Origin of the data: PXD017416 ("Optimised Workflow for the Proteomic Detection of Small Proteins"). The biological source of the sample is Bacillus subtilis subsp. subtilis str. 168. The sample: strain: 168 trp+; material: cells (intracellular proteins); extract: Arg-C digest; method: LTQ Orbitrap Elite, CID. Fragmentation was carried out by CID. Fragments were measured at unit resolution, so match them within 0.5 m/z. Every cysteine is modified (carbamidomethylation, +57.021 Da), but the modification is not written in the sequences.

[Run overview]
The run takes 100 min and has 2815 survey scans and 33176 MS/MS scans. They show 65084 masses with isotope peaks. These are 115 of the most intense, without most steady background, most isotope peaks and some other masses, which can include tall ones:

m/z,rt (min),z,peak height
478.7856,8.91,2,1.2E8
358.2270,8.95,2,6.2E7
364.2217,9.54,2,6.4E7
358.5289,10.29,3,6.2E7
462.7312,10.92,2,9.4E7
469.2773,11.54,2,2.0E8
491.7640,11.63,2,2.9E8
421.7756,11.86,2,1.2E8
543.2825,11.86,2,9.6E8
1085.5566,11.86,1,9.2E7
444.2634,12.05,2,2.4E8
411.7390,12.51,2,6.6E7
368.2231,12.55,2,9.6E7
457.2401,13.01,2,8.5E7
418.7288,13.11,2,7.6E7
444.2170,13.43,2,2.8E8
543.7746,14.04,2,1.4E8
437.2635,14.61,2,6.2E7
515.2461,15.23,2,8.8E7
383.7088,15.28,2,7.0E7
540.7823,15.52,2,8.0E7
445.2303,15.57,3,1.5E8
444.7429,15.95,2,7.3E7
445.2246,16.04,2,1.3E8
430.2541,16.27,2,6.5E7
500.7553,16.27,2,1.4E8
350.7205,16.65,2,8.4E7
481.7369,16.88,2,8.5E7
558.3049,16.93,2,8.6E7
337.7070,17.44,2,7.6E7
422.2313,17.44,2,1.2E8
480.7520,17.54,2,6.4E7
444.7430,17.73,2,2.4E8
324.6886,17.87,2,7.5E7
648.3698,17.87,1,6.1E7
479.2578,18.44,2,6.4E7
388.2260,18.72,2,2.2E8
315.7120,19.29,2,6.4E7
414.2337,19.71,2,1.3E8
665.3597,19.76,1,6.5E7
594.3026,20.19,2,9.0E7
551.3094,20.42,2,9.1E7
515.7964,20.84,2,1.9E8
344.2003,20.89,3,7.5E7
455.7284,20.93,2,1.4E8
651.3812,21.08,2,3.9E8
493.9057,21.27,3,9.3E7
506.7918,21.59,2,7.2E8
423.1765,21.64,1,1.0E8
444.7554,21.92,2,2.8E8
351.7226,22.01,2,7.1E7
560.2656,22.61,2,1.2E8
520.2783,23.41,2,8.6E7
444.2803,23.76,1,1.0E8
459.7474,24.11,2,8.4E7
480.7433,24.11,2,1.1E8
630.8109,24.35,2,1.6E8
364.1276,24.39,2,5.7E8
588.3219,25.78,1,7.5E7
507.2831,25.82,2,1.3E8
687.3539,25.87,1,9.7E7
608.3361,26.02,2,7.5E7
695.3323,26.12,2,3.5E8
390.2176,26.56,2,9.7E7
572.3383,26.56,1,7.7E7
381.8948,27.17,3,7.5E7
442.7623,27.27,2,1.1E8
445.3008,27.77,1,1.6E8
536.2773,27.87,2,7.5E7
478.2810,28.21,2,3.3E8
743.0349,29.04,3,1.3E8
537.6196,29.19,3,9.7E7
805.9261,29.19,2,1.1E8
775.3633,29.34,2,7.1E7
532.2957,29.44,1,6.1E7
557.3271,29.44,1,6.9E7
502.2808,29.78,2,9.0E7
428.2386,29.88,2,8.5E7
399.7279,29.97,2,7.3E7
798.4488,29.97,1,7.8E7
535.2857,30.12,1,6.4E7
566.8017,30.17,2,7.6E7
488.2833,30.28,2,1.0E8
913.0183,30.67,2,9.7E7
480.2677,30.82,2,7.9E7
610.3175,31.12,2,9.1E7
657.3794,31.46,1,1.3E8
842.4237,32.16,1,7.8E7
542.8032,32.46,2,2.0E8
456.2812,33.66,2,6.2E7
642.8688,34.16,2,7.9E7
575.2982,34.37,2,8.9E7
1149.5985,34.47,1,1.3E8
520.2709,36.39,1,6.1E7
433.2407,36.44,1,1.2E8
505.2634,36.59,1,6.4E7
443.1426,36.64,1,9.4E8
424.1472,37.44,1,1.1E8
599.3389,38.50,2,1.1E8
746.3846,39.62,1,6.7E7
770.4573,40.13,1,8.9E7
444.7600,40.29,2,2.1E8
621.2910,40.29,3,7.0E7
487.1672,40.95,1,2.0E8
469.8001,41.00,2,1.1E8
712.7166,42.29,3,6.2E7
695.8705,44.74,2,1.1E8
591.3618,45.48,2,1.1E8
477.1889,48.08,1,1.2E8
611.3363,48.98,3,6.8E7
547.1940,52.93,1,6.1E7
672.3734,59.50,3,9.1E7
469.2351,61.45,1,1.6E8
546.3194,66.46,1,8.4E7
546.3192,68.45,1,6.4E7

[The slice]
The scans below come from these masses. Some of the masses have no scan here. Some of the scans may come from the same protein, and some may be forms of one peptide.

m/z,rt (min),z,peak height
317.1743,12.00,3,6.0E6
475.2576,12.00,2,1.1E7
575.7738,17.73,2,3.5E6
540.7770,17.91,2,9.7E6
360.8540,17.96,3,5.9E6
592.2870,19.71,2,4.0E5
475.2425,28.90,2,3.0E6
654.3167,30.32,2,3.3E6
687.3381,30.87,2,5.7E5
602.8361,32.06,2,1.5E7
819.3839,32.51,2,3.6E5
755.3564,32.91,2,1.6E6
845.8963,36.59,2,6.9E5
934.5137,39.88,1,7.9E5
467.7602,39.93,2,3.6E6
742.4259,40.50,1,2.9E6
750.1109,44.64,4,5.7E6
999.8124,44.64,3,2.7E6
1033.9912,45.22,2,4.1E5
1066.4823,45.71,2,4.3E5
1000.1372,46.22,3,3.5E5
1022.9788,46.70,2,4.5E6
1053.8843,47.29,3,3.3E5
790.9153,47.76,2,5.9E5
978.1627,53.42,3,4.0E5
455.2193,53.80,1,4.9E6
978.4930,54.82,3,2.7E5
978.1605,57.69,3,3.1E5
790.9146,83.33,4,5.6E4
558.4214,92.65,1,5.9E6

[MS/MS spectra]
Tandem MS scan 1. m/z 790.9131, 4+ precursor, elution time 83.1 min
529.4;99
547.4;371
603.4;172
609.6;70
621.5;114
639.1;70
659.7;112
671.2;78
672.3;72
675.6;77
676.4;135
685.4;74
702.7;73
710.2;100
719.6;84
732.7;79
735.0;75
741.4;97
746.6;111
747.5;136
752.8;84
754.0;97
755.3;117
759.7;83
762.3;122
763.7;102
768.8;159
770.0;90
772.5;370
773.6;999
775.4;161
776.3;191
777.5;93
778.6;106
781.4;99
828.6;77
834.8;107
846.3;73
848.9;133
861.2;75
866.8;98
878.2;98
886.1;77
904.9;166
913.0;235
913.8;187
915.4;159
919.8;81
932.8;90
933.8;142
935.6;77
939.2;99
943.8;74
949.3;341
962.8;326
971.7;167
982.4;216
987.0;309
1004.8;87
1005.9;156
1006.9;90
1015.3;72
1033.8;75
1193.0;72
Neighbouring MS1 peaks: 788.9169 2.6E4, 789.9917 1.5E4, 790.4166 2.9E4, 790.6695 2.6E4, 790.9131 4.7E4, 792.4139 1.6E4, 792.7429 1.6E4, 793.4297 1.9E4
Peak identities: y6 (676.4) | y7 (775.4) | y9 (1033.8) | y15 2+ (846.3) | y26 3+ (949.3) | b14 2+ (735.0) | b16 2+ (848.9) | b17 2+ (913.0) | b18 2+ (962.8)
Peptide call: VKSNLTLEAIAKAENLEVSDEEVDAELTK picked at isotope +2
P(correct): 75%
Other contenders: VKSNLTLEAIAKAEN[Deamidated]LEVSDEEVDAELTK picked at isotope +1 (10%); VKSN[Deamidated]LTLEAIAKAENLEVSDEEVDAELTK picked at isotope +1 (5%)

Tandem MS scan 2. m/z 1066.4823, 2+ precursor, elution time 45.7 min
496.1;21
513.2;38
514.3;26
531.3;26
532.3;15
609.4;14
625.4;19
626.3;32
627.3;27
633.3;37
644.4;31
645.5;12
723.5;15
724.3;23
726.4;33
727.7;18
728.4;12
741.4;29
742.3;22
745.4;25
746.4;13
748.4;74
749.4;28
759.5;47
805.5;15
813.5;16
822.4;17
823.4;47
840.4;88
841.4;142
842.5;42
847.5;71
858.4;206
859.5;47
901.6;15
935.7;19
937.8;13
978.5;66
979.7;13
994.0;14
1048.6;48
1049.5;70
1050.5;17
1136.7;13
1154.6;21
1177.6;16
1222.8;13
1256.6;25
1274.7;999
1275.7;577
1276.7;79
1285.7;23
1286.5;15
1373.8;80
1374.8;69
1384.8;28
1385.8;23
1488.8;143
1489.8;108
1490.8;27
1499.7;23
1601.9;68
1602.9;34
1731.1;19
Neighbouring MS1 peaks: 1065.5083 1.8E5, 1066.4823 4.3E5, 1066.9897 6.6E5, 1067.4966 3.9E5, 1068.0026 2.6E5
Peak identities: y5 (633.3) | y6 (748.4) | y7 (847.5) | y8 (978.5) | y9 (1049.5) | y11 (1274.7) | y12 (1373.8) | y13 (1488.8) | y14 (1601.9) | b5 (531.3) | b6 (644.4) | b7 (759.5) | b8 (858.4) | b11 (1154.6) | b12 (1285.7) | b13 (1384.8) | b14 (1499.7) | y11-H2O (1256.6) | b5-H2O (513.2) | b6-H2O (626.3) | b7-H2O (741.4) | b8-H2O (840.4) | b8-NH3 (841.4) | b6 M+1 (645.5) | y6 M+1 (749.4) | b8-NH3 M+1 (842.5) | b8 M+1 (859.5) | y8 M+1 (979.7) | y9 M+1 (1050.5) | y11 M+1 (1275.7) | b12 M+1 (1286.5) | y12 M+1 (1374.8) | b13 M+1 (1385.8) | y13 M+1 (1489.8) | y14 M+1 (1602.9)
Peptide call: SENAEIDVPQAMVDTELDR
P(correct): 99%

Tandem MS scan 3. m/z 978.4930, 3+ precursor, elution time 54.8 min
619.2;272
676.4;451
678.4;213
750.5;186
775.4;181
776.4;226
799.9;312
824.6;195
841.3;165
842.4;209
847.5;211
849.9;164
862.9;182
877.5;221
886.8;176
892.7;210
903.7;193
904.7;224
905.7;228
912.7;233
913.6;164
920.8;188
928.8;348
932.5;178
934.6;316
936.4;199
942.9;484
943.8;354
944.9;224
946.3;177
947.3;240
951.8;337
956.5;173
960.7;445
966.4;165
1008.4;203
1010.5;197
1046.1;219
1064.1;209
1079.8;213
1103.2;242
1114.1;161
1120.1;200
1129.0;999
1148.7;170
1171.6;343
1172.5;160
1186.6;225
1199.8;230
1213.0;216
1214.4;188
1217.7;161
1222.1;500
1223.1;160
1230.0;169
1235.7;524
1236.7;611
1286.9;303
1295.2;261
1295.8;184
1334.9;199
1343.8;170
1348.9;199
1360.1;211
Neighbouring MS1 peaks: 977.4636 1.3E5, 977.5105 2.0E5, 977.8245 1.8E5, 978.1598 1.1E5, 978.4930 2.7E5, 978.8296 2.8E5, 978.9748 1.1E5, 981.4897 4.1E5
Peak identities: y6 (676.4) | y7 (775.4) | y8 (904.7) | y10 (1148.7) | y11 (1235.7) | y12 (1334.9) | y18 2+ (1010.5) | y19 2+ (1046.1) | b15 2+ (799.9) | b16 2+ (849.9) | b20 2+ (1079.8) | b21 2+ (1129.0) | b22 2+ (1186.6) | b23 2+ (1222.1) | b24 2+ (1286.9) | b8-H2O (824.6)
Peptide call: SNLTLEAIAKAEN[Deamidated]LEVSDEEVDAELTK picked at isotope +1
P(correct): 90%

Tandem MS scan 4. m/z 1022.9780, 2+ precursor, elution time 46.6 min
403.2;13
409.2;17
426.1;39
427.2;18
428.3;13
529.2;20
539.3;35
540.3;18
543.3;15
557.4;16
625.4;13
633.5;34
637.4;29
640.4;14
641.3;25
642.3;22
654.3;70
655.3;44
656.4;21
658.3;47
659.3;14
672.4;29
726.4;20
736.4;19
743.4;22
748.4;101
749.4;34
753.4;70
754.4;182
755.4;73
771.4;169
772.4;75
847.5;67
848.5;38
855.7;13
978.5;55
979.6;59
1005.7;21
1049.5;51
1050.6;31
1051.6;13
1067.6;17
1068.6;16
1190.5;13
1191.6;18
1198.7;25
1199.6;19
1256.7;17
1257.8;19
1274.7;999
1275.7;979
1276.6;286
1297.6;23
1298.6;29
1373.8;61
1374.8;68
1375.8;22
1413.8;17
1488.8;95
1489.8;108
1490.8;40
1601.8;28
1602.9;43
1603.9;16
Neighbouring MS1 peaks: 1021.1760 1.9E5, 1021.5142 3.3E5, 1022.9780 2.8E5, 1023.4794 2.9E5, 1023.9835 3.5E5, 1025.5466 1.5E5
Compared with scan 2, the neutral mass is about 87.01 Da lighter. The peaks in common include that scan's y5, y6, y7, y11, y12, y13 and y14. Moved by the same mass: scan 2's b6 to 557.4 (b5 here), b7 to 672.4 (b6 here), b8 to 771.4 (b7 here), b11 to 1067.6 (b10 here), b12 to 1198.7 (b11 here).
Peak identities: y5 (633.5) | y6 (748.4) | y7 (847.5) | y11 (1274.7) | y12 (1373.8) | y13 (1488.8) | y14 (1601.8) | b5 (557.4) | b6 (672.4) | b7 (771.4) | b10 (1067.6) | b11 (1198.7) | b12 (1297.6) | b4-H2O (426.1) | b5-H2O (539.3) | b6-H2O (654.3) | b7-H2O (753.4) | b7-NH3 (754.4) | b9-NH3 (979.6) | a7 (743.4) | y6 M+1 (749.4) | b7-NH3 M+1 (755.4) | b7 M+1 (772.4) | y7 M+1 (848.5) | b11 M+1 (1199.6) | y11 M+1 (1275.7) | y13 M+1 (1489.8)
Peptide call: ENAEIDVPQAMVDTELDR
P(correct): 99%

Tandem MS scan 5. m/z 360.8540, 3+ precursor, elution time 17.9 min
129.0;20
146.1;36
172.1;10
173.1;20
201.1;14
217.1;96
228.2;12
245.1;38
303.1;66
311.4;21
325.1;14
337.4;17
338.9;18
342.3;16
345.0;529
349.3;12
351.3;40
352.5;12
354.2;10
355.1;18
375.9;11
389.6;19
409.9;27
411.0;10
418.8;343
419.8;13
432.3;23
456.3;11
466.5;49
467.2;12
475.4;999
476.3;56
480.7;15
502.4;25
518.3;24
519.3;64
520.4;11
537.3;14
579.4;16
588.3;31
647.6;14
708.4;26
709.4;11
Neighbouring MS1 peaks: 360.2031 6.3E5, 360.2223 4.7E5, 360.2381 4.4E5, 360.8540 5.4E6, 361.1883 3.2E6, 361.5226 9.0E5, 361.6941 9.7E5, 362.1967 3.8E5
Peak identities: y2 (303.1) | y3 (432.3) | y5 (708.4) | y6 2+ (418.8) | y7 2+ (475.4) | b2 (245.1) | b4 (502.4) | y6-H2O 2+ (409.9) | y7-H2O 2+ (466.5) | a2 or y3 2+ (217.1) | y5 M+1 (709.4)
Peptide call: MLKEFEQR
P(correct): 99%

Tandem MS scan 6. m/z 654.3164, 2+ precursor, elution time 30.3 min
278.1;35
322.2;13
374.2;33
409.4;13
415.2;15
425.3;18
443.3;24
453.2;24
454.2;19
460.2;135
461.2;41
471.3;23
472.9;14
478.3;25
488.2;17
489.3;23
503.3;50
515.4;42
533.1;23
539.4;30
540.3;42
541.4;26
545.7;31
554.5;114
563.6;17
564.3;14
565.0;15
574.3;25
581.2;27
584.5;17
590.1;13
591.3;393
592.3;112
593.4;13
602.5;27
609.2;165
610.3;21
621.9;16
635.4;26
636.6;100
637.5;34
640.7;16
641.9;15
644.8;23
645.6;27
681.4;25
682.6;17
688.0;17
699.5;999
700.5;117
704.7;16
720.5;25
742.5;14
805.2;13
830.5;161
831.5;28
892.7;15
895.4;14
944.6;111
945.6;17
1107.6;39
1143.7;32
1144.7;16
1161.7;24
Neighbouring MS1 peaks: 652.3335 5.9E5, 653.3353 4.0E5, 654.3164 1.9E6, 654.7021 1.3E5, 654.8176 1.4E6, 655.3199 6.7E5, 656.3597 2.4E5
Peak identities: y3 (374.2) | y4 (503.3) | y5 (602.5) | y6 (699.5) | y7 (830.5) | y8 (944.6) | y9 (1107.6) | y9 2+ (554.5) | b4 (478.3) | b5 (609.2) | y6-H2O (681.4) | b4-H2O (460.2) | b5-H2O (591.3) | b10-H2O (1143.7) | prec-H2O 2+ (645.6) | b5 M+1 (610.3) | y6 M+1 (700.5) | y7 M+1 (831.5) | y8 M+1 (945.6) | b10-H2O M+1 (1144.7)
Peptide call: EAYNMPVENIK
P(correct): 99%

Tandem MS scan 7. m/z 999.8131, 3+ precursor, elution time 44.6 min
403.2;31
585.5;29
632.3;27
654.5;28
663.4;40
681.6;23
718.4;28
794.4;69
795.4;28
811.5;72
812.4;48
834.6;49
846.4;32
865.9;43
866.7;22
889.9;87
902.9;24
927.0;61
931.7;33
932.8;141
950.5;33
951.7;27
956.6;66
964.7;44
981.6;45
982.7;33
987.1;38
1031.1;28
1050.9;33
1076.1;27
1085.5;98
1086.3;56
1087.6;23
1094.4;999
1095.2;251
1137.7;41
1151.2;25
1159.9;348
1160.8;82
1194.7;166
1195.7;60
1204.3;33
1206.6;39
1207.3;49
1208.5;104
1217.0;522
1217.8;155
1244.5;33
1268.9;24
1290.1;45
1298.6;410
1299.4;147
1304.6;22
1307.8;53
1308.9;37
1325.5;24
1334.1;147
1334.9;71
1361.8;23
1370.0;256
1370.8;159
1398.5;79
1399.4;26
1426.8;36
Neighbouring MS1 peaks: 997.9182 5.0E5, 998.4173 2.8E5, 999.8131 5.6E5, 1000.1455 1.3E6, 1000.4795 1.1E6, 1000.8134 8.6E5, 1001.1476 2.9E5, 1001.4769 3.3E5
Peak identities: y5 (632.3) | y7 (834.6) | y10 (1137.7) | y11 (1194.7) | y12 (1307.8) | y20 2+ (1094.4) | y21 2+ (1159.9) | y22 2+ (1217.0) | y23 2+ (1298.6) | y24 2+ (1334.1) | y24 3+ (889.9) | y25 2+ (1398.5) | y25 3+ (932.8) | b4 (403.2) | b7 (811.5) | b25 2+ (1370.0) | b6-NH3 (663.4) | b7-NH3 (794.4) | y20-H2O 2+ or y20-NH3 2+ (1085.5) | b7-NH3 M+1 (795.4) | b7 M+1 (812.4) | y11 M+1 (1195.7) | y12 M+1 (1308.9)
Peptide call: MAEAYNMPVENIKQAIGSTDAMKEDLK
P(correct): 99%

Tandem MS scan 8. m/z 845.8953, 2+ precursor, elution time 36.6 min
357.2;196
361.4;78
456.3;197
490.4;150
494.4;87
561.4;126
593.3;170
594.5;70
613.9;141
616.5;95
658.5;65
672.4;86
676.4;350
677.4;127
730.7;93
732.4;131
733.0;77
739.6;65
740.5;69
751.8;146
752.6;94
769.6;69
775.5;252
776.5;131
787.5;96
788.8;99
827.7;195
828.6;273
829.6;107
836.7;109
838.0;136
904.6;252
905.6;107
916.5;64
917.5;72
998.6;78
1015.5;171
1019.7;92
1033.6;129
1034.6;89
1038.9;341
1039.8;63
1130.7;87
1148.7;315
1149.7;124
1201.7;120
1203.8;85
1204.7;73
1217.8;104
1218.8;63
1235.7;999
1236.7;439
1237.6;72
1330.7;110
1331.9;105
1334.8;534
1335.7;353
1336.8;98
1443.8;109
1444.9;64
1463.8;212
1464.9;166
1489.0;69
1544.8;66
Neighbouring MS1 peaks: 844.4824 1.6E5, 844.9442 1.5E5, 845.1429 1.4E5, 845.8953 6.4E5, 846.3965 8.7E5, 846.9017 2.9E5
Peak identities: y3 (361.4) | y4 (490.4) | y5 (561.4) | y6 (676.4) | y7 (775.5) | y8 (904.6) | y9 (1033.6) | y10 (1148.7) | y11 (1235.7) | y12 (1334.8) | y13 (1463.8) | y13 2+ (732.4) | b3 (357.2) | b4 (456.3) | b7 (787.5) | b8 (916.5) | b9 (1015.5) | b11 (1201.7) | b12 (1330.7) | b13 (1443.8) | b14 (1544.8) | b9-NH3 (998.6) | b10 or y10-H2O (1130.7) | y6 M+1 (677.4) | y7 M+1 (776.5) | y8 M+1 (905.6) | y9 M+1 (1034.6) | y10 M+1 (1149.7) | y11 M+1 (1236.7) | b12 M+1 (1331.9) | y12 M+1 (1335.7) | b13 M+1 (1444.9) | y13 M+1 (1464.9)
Peptide call: NLEVSDEEVDAELTK
P(correct): 99%

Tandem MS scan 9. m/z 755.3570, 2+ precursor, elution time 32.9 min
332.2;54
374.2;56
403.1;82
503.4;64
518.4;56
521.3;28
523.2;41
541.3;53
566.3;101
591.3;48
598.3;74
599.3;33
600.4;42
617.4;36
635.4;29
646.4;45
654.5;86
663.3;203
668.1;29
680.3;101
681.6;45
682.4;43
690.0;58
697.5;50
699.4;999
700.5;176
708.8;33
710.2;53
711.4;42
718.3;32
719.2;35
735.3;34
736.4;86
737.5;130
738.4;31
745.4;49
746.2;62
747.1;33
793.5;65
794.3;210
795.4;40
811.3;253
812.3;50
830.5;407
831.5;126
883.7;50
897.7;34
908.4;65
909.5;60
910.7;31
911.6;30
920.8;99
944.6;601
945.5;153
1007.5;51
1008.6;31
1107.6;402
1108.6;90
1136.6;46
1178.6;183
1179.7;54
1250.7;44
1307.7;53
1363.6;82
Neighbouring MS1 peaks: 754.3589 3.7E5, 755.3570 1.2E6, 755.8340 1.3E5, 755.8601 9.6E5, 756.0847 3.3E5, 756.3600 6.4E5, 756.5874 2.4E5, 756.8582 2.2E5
Compared with scan 6, the neutral mass is about 202.08 Da heavier. Shared peaks include scan 6's y3, y4, y6, y7, y8 and y9. Shifted by that mass: that scan's b4 to 680.3 (b6 here), b5 to 811.3 (b7 here).
Peak identities: y3 (374.2) | y4 (503.4) | y6 (699.4) | y7 (830.5) | y8 (944.6) | y9 (1107.6) | y10 (1178.6) | y11 (1307.7) | y11 2+ (654.5) | y12 2+ (690.0) | b3 (332.2) | b4 (403.1) | b5 (566.3) | b6 (680.3) | b7 (811.3) | b8 (908.4) | b9 (1007.5) | b10 (1136.6) | b12 (1363.6) | b6-NH3 (663.3) | b7-NH3 (794.3) | y6 M+1 (700.5) | b7-NH3 M+1 (795.4) | b7 M+1 (812.3) | y7 M+1 (831.5) | y8 M+1 (945.5) | b9 M+1 (1008.6) | y9 M+1 (1108.6) | y10 M+1 (1179.7)
Peptide call: MAEAYNMPVENIK
P(correct): 99%

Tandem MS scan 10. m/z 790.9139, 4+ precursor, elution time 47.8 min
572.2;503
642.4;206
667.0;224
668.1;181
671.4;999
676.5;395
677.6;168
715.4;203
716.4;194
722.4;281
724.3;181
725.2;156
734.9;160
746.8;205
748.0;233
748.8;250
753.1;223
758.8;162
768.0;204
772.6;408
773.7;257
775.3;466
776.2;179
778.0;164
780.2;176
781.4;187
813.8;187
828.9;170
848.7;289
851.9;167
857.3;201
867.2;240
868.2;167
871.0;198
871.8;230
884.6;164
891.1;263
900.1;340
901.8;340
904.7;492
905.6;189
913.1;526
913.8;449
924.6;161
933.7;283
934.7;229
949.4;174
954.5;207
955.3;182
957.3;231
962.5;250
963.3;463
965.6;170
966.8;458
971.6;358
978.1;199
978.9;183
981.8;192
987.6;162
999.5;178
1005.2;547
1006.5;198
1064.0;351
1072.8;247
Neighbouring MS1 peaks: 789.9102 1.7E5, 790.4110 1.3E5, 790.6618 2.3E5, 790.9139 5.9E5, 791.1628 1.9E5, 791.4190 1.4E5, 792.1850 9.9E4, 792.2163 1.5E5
Peak identities: y6 (676.5) | y8 (904.7) | b16 2+ (848.7) | b17 2+ (913.1) | b19 3+ (671.4) | b20 2+ (1064.0) | b27 3+ (971.6) | b28 3+ (1005.2) | y6 M+1 (677.6) | y8 M+1 (905.6)
Peptide call: VKSNLTLEAIAKAENLEVSDEEVDAELTK picked at isotope +2
P(correct): 80%
Other contenders: VKSNLTLEAIAKAEN[Deamidated]LEVSDEEVDAELTK picked at isotope +1 (10%); VKSN[Deamidated]LTLEAIAKAENLEVSDEEVDAELTK picked at isotope +1 (10%)

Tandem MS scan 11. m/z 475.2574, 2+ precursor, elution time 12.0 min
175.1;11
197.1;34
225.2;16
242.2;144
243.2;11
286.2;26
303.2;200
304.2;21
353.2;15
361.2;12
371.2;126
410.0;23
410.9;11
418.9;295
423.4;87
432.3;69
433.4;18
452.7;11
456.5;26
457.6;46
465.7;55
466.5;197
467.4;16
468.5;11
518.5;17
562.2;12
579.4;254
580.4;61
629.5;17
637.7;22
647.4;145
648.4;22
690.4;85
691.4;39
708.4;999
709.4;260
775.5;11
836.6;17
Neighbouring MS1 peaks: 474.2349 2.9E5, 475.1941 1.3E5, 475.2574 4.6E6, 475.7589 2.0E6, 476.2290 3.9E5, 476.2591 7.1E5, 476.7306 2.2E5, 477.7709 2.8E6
Relative to scan 5, this peptide measures about 131.04 Da lighter. The peaks in common include scan 5's y2, y3, y5 and y6 2+. Moved by the same mass: scan 5's b4 to 371.2 (b3 here).
Peak identities: y1 (175.1) | y2 (303.2) | y3 (432.3) | y4 (579.4) | y5 (708.4) | y6 2+ (418.9) | b2 (242.2) | b3 (371.2) | b5 (647.4) | y2-NH3 (286.2) | y5-H2O (690.4) | prec-H2O 2+ (466.5) | y3 M+1 (433.4) | y4 M+1 (580.4) | b5 M+1 (648.4) | y5 M+1 (709.4)
Peptide call: LKEFEQR
P(correct): 99%

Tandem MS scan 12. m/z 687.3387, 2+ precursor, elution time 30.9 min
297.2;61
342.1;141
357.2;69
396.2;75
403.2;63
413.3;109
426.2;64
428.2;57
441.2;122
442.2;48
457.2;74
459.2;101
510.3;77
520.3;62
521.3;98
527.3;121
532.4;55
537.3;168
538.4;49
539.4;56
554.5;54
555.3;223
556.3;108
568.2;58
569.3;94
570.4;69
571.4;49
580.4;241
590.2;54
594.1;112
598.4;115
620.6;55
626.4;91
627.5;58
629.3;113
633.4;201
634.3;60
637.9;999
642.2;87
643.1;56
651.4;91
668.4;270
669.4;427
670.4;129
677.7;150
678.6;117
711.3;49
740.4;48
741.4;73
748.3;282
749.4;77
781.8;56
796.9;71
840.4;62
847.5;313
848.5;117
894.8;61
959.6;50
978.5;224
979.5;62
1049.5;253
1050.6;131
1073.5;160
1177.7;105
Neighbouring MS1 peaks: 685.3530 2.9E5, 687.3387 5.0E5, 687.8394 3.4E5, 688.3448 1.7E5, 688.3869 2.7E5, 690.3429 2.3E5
Relative to scan 4, the neutral mass is about 671.28 Da lighter. The peaks in common include that scan's y5, y6 and y7. Shifted by that mass: that scan's b10 to 396.2 (b4 here), b11 to 527.3 (b5 here), b12 to 626.4 (b6 here).
Peak identities: y3 (403.2) | y4 (532.4) | y5 (633.4) | y6 (748.3) | y7 (847.5) | y8 (978.5) | y9 (1049.5) | y10 (1177.7) | y11 2+ (637.9) | b4 (396.2) | b5 (527.3) | b6 (626.4) | b7 (741.4) | b5-NH3 (510.3) | a3 (297.2) | a6 (598.4) | y5 M+1 (634.3) | y6 M+1 (749.4) | y7 M+1 (848.5) | y8 M+1 (979.5) | y9 M+1 (1050.6)
Peptide call: VPQAMVDTELDR
P(correct): 99%

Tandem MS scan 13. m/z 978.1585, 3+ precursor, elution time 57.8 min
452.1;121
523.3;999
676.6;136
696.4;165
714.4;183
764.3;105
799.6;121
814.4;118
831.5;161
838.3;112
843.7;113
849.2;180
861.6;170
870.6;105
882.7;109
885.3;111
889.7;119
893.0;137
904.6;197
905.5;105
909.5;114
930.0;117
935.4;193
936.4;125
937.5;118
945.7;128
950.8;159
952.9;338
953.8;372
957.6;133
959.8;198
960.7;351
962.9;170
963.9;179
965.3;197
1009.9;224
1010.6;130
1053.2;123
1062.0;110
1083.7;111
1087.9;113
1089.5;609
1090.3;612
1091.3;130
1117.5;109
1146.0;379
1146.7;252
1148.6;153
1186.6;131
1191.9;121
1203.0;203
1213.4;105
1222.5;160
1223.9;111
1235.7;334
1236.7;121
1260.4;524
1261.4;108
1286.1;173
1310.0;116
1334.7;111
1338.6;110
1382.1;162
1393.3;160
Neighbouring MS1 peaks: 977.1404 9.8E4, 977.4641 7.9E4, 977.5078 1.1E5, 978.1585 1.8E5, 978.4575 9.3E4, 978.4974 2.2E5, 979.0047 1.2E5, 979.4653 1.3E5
Peak identities: y8 (904.6) | y10 (1148.6) | y11 (1235.7) | y12 (1334.7) | y18 2+ (1010.6) | y22 2+ (1203.0) | y24 2+ (1310.0) | b17 2+ (893.0) | b18 2+ (950.8) | b22 2+ (1186.6) | b23 2+ (1222.5) | y8 M+1 (905.5) | y11 M+1 (1236.7)
Peptide call: SNLTLEAIAKAEN[Deamidated]LEVSDEEVDAELTK
P(correct): 35%
Other contenders: SN[Deamidated]LTLEAIAKAENLEVSDEEVDAELTK (25%); SNLTLEAIAKAENLEVSDEEVDAELTK picked at isotope +1 (15%)

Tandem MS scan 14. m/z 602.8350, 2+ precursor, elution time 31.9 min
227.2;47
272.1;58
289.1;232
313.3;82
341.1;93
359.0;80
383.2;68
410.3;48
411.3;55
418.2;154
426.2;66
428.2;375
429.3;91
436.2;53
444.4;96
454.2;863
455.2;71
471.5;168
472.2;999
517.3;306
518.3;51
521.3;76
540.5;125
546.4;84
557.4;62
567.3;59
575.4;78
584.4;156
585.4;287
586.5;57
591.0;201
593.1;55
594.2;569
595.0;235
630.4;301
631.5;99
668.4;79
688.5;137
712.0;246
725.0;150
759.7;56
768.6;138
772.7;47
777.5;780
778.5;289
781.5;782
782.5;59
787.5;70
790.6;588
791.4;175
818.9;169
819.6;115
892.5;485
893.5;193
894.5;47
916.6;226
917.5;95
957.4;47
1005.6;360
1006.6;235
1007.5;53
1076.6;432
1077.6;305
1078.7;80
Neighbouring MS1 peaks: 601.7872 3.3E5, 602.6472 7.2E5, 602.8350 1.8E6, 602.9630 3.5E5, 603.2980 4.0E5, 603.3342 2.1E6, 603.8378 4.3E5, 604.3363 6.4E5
Peak identities: y2 (289.1) | y3 (418.2) | y4 (517.3) | y5 (630.4) | y6 (777.5) | y7 (892.5) | y8 (1005.6) | y9 (1076.6) | b3 (313.3) | b4 (428.2) | b5 (575.4) | b6 (688.5) | b7 (787.5) | b8 (916.6) | y2-NH3 (272.1) | b4-H2O (410.3) | b4-NH3 (411.3) | b5-H2O (557.4) | prec-H2O 2+ (594.2) | b4 M+1 (429.3) | y4 M+1 (518.3) | y5 M+1 (631.5) | y6 M+1 (778.5) | y7 M+1 (893.5) | b8 M+1 (917.5) | y8 M+1 (1006.6) | y9 M+1 (1077.6)
Peptide call: KAIDFLVENR
P(correct): 99%

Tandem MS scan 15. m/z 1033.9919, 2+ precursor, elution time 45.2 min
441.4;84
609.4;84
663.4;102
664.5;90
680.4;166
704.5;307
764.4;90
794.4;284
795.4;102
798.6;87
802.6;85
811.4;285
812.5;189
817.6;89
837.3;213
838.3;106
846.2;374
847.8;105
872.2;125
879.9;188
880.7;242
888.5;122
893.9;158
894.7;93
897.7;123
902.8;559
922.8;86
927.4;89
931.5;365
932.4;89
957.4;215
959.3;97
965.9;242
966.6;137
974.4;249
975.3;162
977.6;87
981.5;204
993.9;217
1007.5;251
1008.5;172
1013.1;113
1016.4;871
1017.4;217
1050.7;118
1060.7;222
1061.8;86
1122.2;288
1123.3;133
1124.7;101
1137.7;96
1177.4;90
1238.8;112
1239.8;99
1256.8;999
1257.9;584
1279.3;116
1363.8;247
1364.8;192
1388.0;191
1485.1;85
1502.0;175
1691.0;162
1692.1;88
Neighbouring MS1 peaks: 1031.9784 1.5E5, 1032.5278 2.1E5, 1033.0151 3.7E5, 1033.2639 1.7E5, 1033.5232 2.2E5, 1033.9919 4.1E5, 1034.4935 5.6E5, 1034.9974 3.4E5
Relative to scan 9, this peptide measures about 557.27 Da heavier. Shared peaks include scan 9's b6, b7, b9 and b12. Moved by the same mass: that scan's y3 to 931.5 (y9 here), y4 to 1060.7 (y10 here), y6 to 1256.8 (y12 here), y7 to 1388.0 (y13 here), y8 to 1502.0 (y14 here).
Peak identities: y7 (704.5) | y8 (817.6) | y9 (931.5) | y10 (1060.7) | y12 (1256.8) | y13 (1388.0) | y14 (1502.0) | b6 (680.4) | b7 (811.4) | b9 (1007.5) | b12 (1363.8) | b15 (1691.0) | b15 2+ (846.2) | b16 2+ (902.8) | y12-H2O (1238.8) | b6-NH3 (663.4) | b7-NH3 (794.4) | b7-NH3 M+1 (795.4) | b7 M+1 (812.5) | y9 M+1 (932.4) | b9 M+1 (1008.5) | y10 M+1 (1061.8) | y12-H2O M+1 (1239.8) | y12 M+1 (1257.9) | b12 M+1 (1364.8) | b15 M+1 (1692.1)
Peptide call: MAEAYNMPVENIKQAIGST
P(correct): 99%

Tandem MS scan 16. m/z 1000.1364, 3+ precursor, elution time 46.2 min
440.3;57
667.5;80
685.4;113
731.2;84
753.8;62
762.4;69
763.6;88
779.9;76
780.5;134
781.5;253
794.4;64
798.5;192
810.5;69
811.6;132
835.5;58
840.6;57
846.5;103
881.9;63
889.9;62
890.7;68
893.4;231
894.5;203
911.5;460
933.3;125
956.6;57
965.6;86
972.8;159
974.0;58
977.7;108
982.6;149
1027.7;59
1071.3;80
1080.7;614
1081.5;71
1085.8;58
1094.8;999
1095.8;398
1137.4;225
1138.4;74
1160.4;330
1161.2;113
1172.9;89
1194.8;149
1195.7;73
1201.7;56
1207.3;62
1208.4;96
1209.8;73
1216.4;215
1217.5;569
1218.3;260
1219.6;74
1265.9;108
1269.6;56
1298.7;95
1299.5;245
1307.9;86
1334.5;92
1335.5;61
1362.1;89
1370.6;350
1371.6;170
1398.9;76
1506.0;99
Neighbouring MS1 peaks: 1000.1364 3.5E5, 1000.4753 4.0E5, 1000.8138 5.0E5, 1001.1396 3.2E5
Relative to scan 7, this peptide measures about 0.97 Da heavier. Recurring here: scan 7's b7, y11, y12, y20 2+, y21 2+, y23 2+, y24 2+ and y25 2+.
Peak identities: y6 (763.6) | y11 (1194.8) | y12 (1307.9) | y20 2+ (1094.8) | y21 2+ (1160.4) | y22 2+ (1217.5) | y23 2+ (1298.7) | y24 2+ (1334.5) | y25 2+ (1398.9) | b7 (811.6) | b15 2+ (846.5) | y20-H2O 2+ (1085.8) | y22-H2O 2+ (1208.4) | y11 M+1 (1195.7)
Peptide call: MAEAYNMPVEN[Deamidated]IKQAIGSTDAMKEDLK
P(correct): 50%
Other contenders: MAEAYNMPVENIKQ[Deamidated]AIGSTDAMKEDLK (25%)

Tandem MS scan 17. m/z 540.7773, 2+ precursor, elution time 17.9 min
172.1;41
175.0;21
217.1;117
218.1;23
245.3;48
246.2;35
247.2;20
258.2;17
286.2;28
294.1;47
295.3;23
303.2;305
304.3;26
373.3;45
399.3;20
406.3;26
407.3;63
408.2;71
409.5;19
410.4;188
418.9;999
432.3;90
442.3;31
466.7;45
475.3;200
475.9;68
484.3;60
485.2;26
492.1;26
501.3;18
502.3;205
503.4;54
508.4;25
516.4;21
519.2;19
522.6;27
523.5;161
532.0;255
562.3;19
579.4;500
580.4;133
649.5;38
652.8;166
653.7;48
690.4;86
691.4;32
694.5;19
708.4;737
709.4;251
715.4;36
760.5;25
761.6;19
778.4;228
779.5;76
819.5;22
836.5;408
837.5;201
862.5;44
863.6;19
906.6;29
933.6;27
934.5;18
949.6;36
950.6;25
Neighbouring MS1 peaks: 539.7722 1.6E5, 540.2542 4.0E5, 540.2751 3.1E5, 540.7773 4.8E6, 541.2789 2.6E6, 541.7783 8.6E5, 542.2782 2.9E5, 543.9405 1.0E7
The same neutral mass as scan 5, in a different charge state and at about the same time. Shared peaks include scan 5's b2, b4, y2, y3, y5, y6 2+ and y7 2+.
Peak identities: y1 (175.0) | y2 (303.2) | y3 (432.3) | y4 (579.4) | y5 (708.4) | y6 (836.5) | y6 2+ (418.9) | y7 (949.6) | y7 2+ (475.3) | b2 (245.3) | b3 (373.3) | b4 (502.3) | b5 (649.5) | b6 (778.4) | b7 (906.6) | y2-NH3 (286.2) | y5-H2O (690.4) | y6-NH3 (819.5) | b4-H2O (484.3) | b6-H2O (760.5) | a2 (217.1) | prec-H2O 2+ (532.0) | b4-H2O M+1 (485.2) | b4 M+1 (503.4) | y4 M+1 (580.4) | y5 M+1 (709.4) | b6 M+1 (779.5) | y6 M+1 (837.5) | y7 M+1 (950.6)
Peptide call: MLKEFEQR
P(correct): 99%

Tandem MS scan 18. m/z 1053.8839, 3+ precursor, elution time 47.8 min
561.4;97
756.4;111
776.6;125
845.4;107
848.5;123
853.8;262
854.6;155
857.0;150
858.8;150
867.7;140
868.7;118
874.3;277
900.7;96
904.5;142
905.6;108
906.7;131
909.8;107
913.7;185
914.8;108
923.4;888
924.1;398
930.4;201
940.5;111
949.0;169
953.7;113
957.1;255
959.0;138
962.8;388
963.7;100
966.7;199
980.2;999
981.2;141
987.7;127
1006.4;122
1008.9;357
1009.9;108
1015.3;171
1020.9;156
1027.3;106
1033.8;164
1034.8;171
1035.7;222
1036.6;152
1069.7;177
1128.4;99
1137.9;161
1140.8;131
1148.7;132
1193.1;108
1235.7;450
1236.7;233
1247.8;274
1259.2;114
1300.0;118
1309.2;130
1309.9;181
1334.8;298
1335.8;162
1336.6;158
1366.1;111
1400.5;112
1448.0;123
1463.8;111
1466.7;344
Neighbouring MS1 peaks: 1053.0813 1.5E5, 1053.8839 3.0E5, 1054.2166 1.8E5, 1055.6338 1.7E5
Relative to scan 8, this peptide measures about 1468.85 Da heavier. The peaks in common include that scan's y5, y8, y9, y10, y11, y12 and y13. Shifted by that mass, divided by the ion's charge: scan 8's y13 2+ to 1466.7 (y27 2+ here).
Peak identities: y5 (561.4) | y8 (904.5) | y9 (1033.8) | y10 (1148.7) | y11 (1235.7) | y12 (1334.8) | y13 (1463.8) | y23 2+ (1259.2) | y24 2+ (1309.9) | y27 2+ (1466.7) | b10 (1069.7) | b11 (1140.8) | b17 2+ (913.7) | b18 2+ (962.8) | b26 2+ (1400.5) | b27-H2O 2+ (1448.0) | y11 M+1 (1236.7)
Peptide call: VKSNLTLEAIAKAEN[Deamidated]LEVSDEEVDAELTK
P(correct): 75%

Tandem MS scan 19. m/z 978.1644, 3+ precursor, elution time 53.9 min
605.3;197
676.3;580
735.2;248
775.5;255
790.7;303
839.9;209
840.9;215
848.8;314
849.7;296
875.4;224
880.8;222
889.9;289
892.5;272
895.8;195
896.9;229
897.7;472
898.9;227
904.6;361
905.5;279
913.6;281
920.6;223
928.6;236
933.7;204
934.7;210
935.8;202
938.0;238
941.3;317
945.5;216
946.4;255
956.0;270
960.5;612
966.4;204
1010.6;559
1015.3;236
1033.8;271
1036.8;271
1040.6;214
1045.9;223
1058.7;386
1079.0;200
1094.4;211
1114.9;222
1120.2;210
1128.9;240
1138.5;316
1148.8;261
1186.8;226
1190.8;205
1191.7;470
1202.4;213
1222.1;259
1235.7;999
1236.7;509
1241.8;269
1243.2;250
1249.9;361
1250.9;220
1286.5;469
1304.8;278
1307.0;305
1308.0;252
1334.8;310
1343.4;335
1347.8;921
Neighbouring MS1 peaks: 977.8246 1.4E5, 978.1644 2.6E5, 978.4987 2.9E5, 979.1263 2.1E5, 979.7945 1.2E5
Against scan 8, the neutral mass is about 1241.70 Da heavier. The peaks in common include scan 8's y6, y7, y8, y10, y11 and y12.
Peak identities: y6 (676.3) | y7 (775.5) | y8 (904.6) | y10 (1148.8) | y11 (1235.7) | y12 (1334.8) | y18 2+ (1010.6) | y21 2+ (1138.5) | b9 (913.6) | b12 (1241.8) | b19 2+ (1015.3) | b22 2+ (1186.8) | b23 2+ (1222.1) | b24 2+ (1286.5) | b25 2+ (1343.4) | b21-H2O 2+ (1120.2) | y11 M+1 (1236.7)
Peptide call: SNLTLEAIAKAEN[Deamidated]LEVSDEEVDAELTK
P(correct): 70%
Other contenders: SNLTLEAIAKAENLEVSDEEVDAELTK picked at isotope +1 (15%)

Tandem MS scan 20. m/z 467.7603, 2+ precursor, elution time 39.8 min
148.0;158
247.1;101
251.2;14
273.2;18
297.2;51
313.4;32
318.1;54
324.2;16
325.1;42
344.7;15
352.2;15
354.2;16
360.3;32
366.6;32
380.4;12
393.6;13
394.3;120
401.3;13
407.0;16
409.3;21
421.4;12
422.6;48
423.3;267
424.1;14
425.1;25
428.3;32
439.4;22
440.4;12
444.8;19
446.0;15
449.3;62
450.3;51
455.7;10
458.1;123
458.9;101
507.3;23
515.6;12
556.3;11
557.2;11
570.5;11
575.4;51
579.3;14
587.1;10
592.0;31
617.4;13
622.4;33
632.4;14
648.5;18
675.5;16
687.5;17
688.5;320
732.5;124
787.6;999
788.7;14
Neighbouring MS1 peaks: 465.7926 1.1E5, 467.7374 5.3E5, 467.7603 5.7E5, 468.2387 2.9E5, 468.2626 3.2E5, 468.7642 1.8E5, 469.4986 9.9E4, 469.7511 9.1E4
Relative to scan 14, the neutral mass is about 270.15 Da lighter. Recurring here: scan 14's b3, b4, b5, b6 and b7. Shifted by that mass: scan 14's y3 to 148.0 (y1 here), y4 to 247.1 (y2 here), y5 to 360.3 (y3 here), y6 to 507.3 (y4 here), y7 to 622.4 (y5 here).
Peak identities: y1 (148.0) | y2 (247.1) | y3 (360.3) | y4 (507.3) | y5 (622.4) | b3 (313.4) | b4 (428.3) | b5 (575.4) | b6 (688.5) | b7 (787.6) | b7 2+ (394.3) | b7 M+1 (788.7)
Peptide call: KAIDFLVE
P(correct): 90%

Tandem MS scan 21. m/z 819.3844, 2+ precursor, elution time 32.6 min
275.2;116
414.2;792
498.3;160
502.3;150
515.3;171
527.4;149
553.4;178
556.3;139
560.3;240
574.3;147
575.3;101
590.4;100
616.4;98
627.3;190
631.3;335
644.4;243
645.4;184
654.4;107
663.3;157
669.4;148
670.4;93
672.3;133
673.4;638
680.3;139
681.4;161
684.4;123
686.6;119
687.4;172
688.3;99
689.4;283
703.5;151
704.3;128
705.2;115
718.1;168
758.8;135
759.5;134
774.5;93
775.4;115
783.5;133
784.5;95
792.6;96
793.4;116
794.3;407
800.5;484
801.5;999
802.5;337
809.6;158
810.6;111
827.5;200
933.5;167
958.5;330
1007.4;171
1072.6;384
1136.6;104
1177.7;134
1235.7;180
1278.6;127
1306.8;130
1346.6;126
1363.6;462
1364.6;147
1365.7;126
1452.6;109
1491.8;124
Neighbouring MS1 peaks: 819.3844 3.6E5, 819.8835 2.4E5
Compared with scan 9, this peptide measures about 128.05 Da heavier. Shared peaks include that scan's b6, b9, b10 and b12. Moved by the same mass: scan 9's y3 to 502.3 (y4 here), y4 to 631.3 (y5 here), y6 to 827.5 (y7 here), y7 to 958.5 (y8 here), y8 to 1072.6 (y9 here).
Peak identities: y2 (275.2) | y4 (502.3) | y5 (631.3) | y7 (827.5) | y7 2+ (414.2) | y8 (958.5) | y9 (1072.6) | y10 (1235.7) | y11 (1306.8) | b6 (680.3) | b9 (1007.4) | b10 (1136.6) | b12 (1363.6) | b13 (1491.8) | b6-NH3 (663.3) | b7-H2O (793.4) | b7-NH3 (794.3) | b12-NH3 (1346.6) | b12 M+1 (1364.6)
Peptide call: MAEAYNMPVENIKQ
P(correct): 99%

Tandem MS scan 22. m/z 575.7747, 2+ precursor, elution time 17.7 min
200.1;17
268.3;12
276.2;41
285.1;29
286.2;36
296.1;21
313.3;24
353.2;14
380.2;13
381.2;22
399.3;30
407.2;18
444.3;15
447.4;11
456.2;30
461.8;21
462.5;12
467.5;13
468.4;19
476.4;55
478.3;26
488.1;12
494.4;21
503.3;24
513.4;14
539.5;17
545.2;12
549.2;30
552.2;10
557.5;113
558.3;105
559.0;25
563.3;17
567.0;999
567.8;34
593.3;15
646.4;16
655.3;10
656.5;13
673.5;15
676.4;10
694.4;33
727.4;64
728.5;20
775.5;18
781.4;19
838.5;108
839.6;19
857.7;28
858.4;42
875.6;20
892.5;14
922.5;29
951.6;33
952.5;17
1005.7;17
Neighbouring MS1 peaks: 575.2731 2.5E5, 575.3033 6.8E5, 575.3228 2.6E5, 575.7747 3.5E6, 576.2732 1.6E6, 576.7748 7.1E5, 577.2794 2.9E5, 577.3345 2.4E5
Peak identities: y2 (276.2) | y4 (478.3) | y6 (694.4) | y8 (838.5) | y9 (951.6) | y9 2+ (476.4) | b3 (313.3) | b9 (875.6) | b3-NH3 (296.1) | b8-NH3 (727.4) | b9-NH3 (858.4) | prec-H2O 2+ (567.0) | b8-NH3 M+1 (728.5) | y8 M+1 (839.6) | y9 M+1 (952.5)
Peptide call: QAIGSTDAMKE
P(correct): 99%

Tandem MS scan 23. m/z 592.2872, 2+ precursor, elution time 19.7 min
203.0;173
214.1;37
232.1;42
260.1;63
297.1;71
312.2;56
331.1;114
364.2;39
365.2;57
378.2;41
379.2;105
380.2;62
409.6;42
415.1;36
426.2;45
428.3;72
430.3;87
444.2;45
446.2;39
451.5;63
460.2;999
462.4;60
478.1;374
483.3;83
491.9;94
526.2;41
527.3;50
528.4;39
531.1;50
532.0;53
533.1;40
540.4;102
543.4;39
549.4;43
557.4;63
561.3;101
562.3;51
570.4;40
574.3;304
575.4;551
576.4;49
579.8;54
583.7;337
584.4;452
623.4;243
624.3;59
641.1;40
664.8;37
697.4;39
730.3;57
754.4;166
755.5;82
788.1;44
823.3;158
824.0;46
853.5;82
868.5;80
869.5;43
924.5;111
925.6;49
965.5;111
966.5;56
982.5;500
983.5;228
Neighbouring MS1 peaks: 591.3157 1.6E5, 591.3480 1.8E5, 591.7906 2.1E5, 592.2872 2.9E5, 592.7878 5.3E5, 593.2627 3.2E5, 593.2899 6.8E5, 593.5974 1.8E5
Peak identities: y2 (312.2) | y4 (526.2) | y5 (623.4) | y6 (754.4) | y7 (853.5) | y8 (924.5) | b2 (260.1) | b3 (331.1) | b4 (430.3) | b5 (561.3) | prec-H2O 2+ (583.7) | b5 M+1 (562.3) | y5 M+1 (624.3) | y6 M+1 (755.5) | y8 M+1 (925.6)
Peptide call: CVAVMPVDHR
P(correct): 80%

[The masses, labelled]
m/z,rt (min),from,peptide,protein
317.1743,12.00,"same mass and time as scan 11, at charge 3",LKEFEQR,tig
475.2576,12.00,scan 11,LKEFEQR,tig
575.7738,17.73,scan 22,QAIGSTDAMKE,tig
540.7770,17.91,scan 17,MLKEFEQR,tig
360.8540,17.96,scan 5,MLKEFEQR,tig
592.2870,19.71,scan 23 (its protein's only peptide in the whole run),CVAVMPVDHR (uncertain),"yuxO, if the peptide is right (rests on one peptide)"
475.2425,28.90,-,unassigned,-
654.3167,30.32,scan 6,EAYNMPVENIK,tig
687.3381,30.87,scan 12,VPQAMVDTELDR,tig
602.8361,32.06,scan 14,KAIDFLVENR,tig
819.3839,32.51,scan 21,MAEAYNMPVENIKQ,tig
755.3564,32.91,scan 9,MAEAYNMPVENIK,tig
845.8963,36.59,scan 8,NLEVSDEEVDAELTK,tig
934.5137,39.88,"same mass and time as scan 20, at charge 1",KAIDFLVE,tig
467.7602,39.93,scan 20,KAIDFLVE,tig
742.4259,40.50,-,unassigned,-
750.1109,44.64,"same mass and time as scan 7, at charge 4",MAEAYNMPVENIKQAIGSTDAMKEDLK,tig
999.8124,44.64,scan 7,MAEAYNMPVENIKQAIGSTDAMKEDLK,tig
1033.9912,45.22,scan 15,MAEAYNMPVENIKQAIGST,tig
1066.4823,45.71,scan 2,SENAEIDVPQAMVDTELDR,tig
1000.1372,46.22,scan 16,MAEAYNMPVEN[Deamidated]IKQAIGSTDAMKEDLK (uncertain),"tig, if the peptide is right"
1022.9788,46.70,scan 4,ENAEIDVPQAMVDTELDR,tig
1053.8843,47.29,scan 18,VKSNLTLEAIAKAEN[Deamidated]LEVSDEEVDAELTK (uncertain),"tig, if the peptide is right"
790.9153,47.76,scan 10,VKSNLTLEAIAKAENLEVSDEEVDAELTK picked at isotope +2 (uncertain),tig
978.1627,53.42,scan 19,SNLTLEAIAKAEN[Deamidated]LEVSDEEVDAELTK (uncertain),tig
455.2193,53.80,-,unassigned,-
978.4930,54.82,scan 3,SNLTLEAIAKAEN[Deamidated]LEVSDEEVDAELTK picked at isotope +1,tig
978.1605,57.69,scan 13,SNLTLEAIAKAEN[Deamidated]LEVSDEEVDAELTK (only a guess),"tig, if the peptide is right"
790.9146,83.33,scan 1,VKSNLTLEAIAKAENLEVSDEEVDAELTK picked at isotope +2 (uncertain),tig
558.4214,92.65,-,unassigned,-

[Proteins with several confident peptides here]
- Scans 1, 2, 3, 4, 5, 6, 7, 8, 9, 10, 11, 12, 14, 15, 17, 19, 20, 21 and 22: 16 peptides of Trigger factor (tig, P80698). These scans cover residues 297-323, 357-412 and 415-424 of its 424 residues. Scans 13, 16 and 18 may belong here too.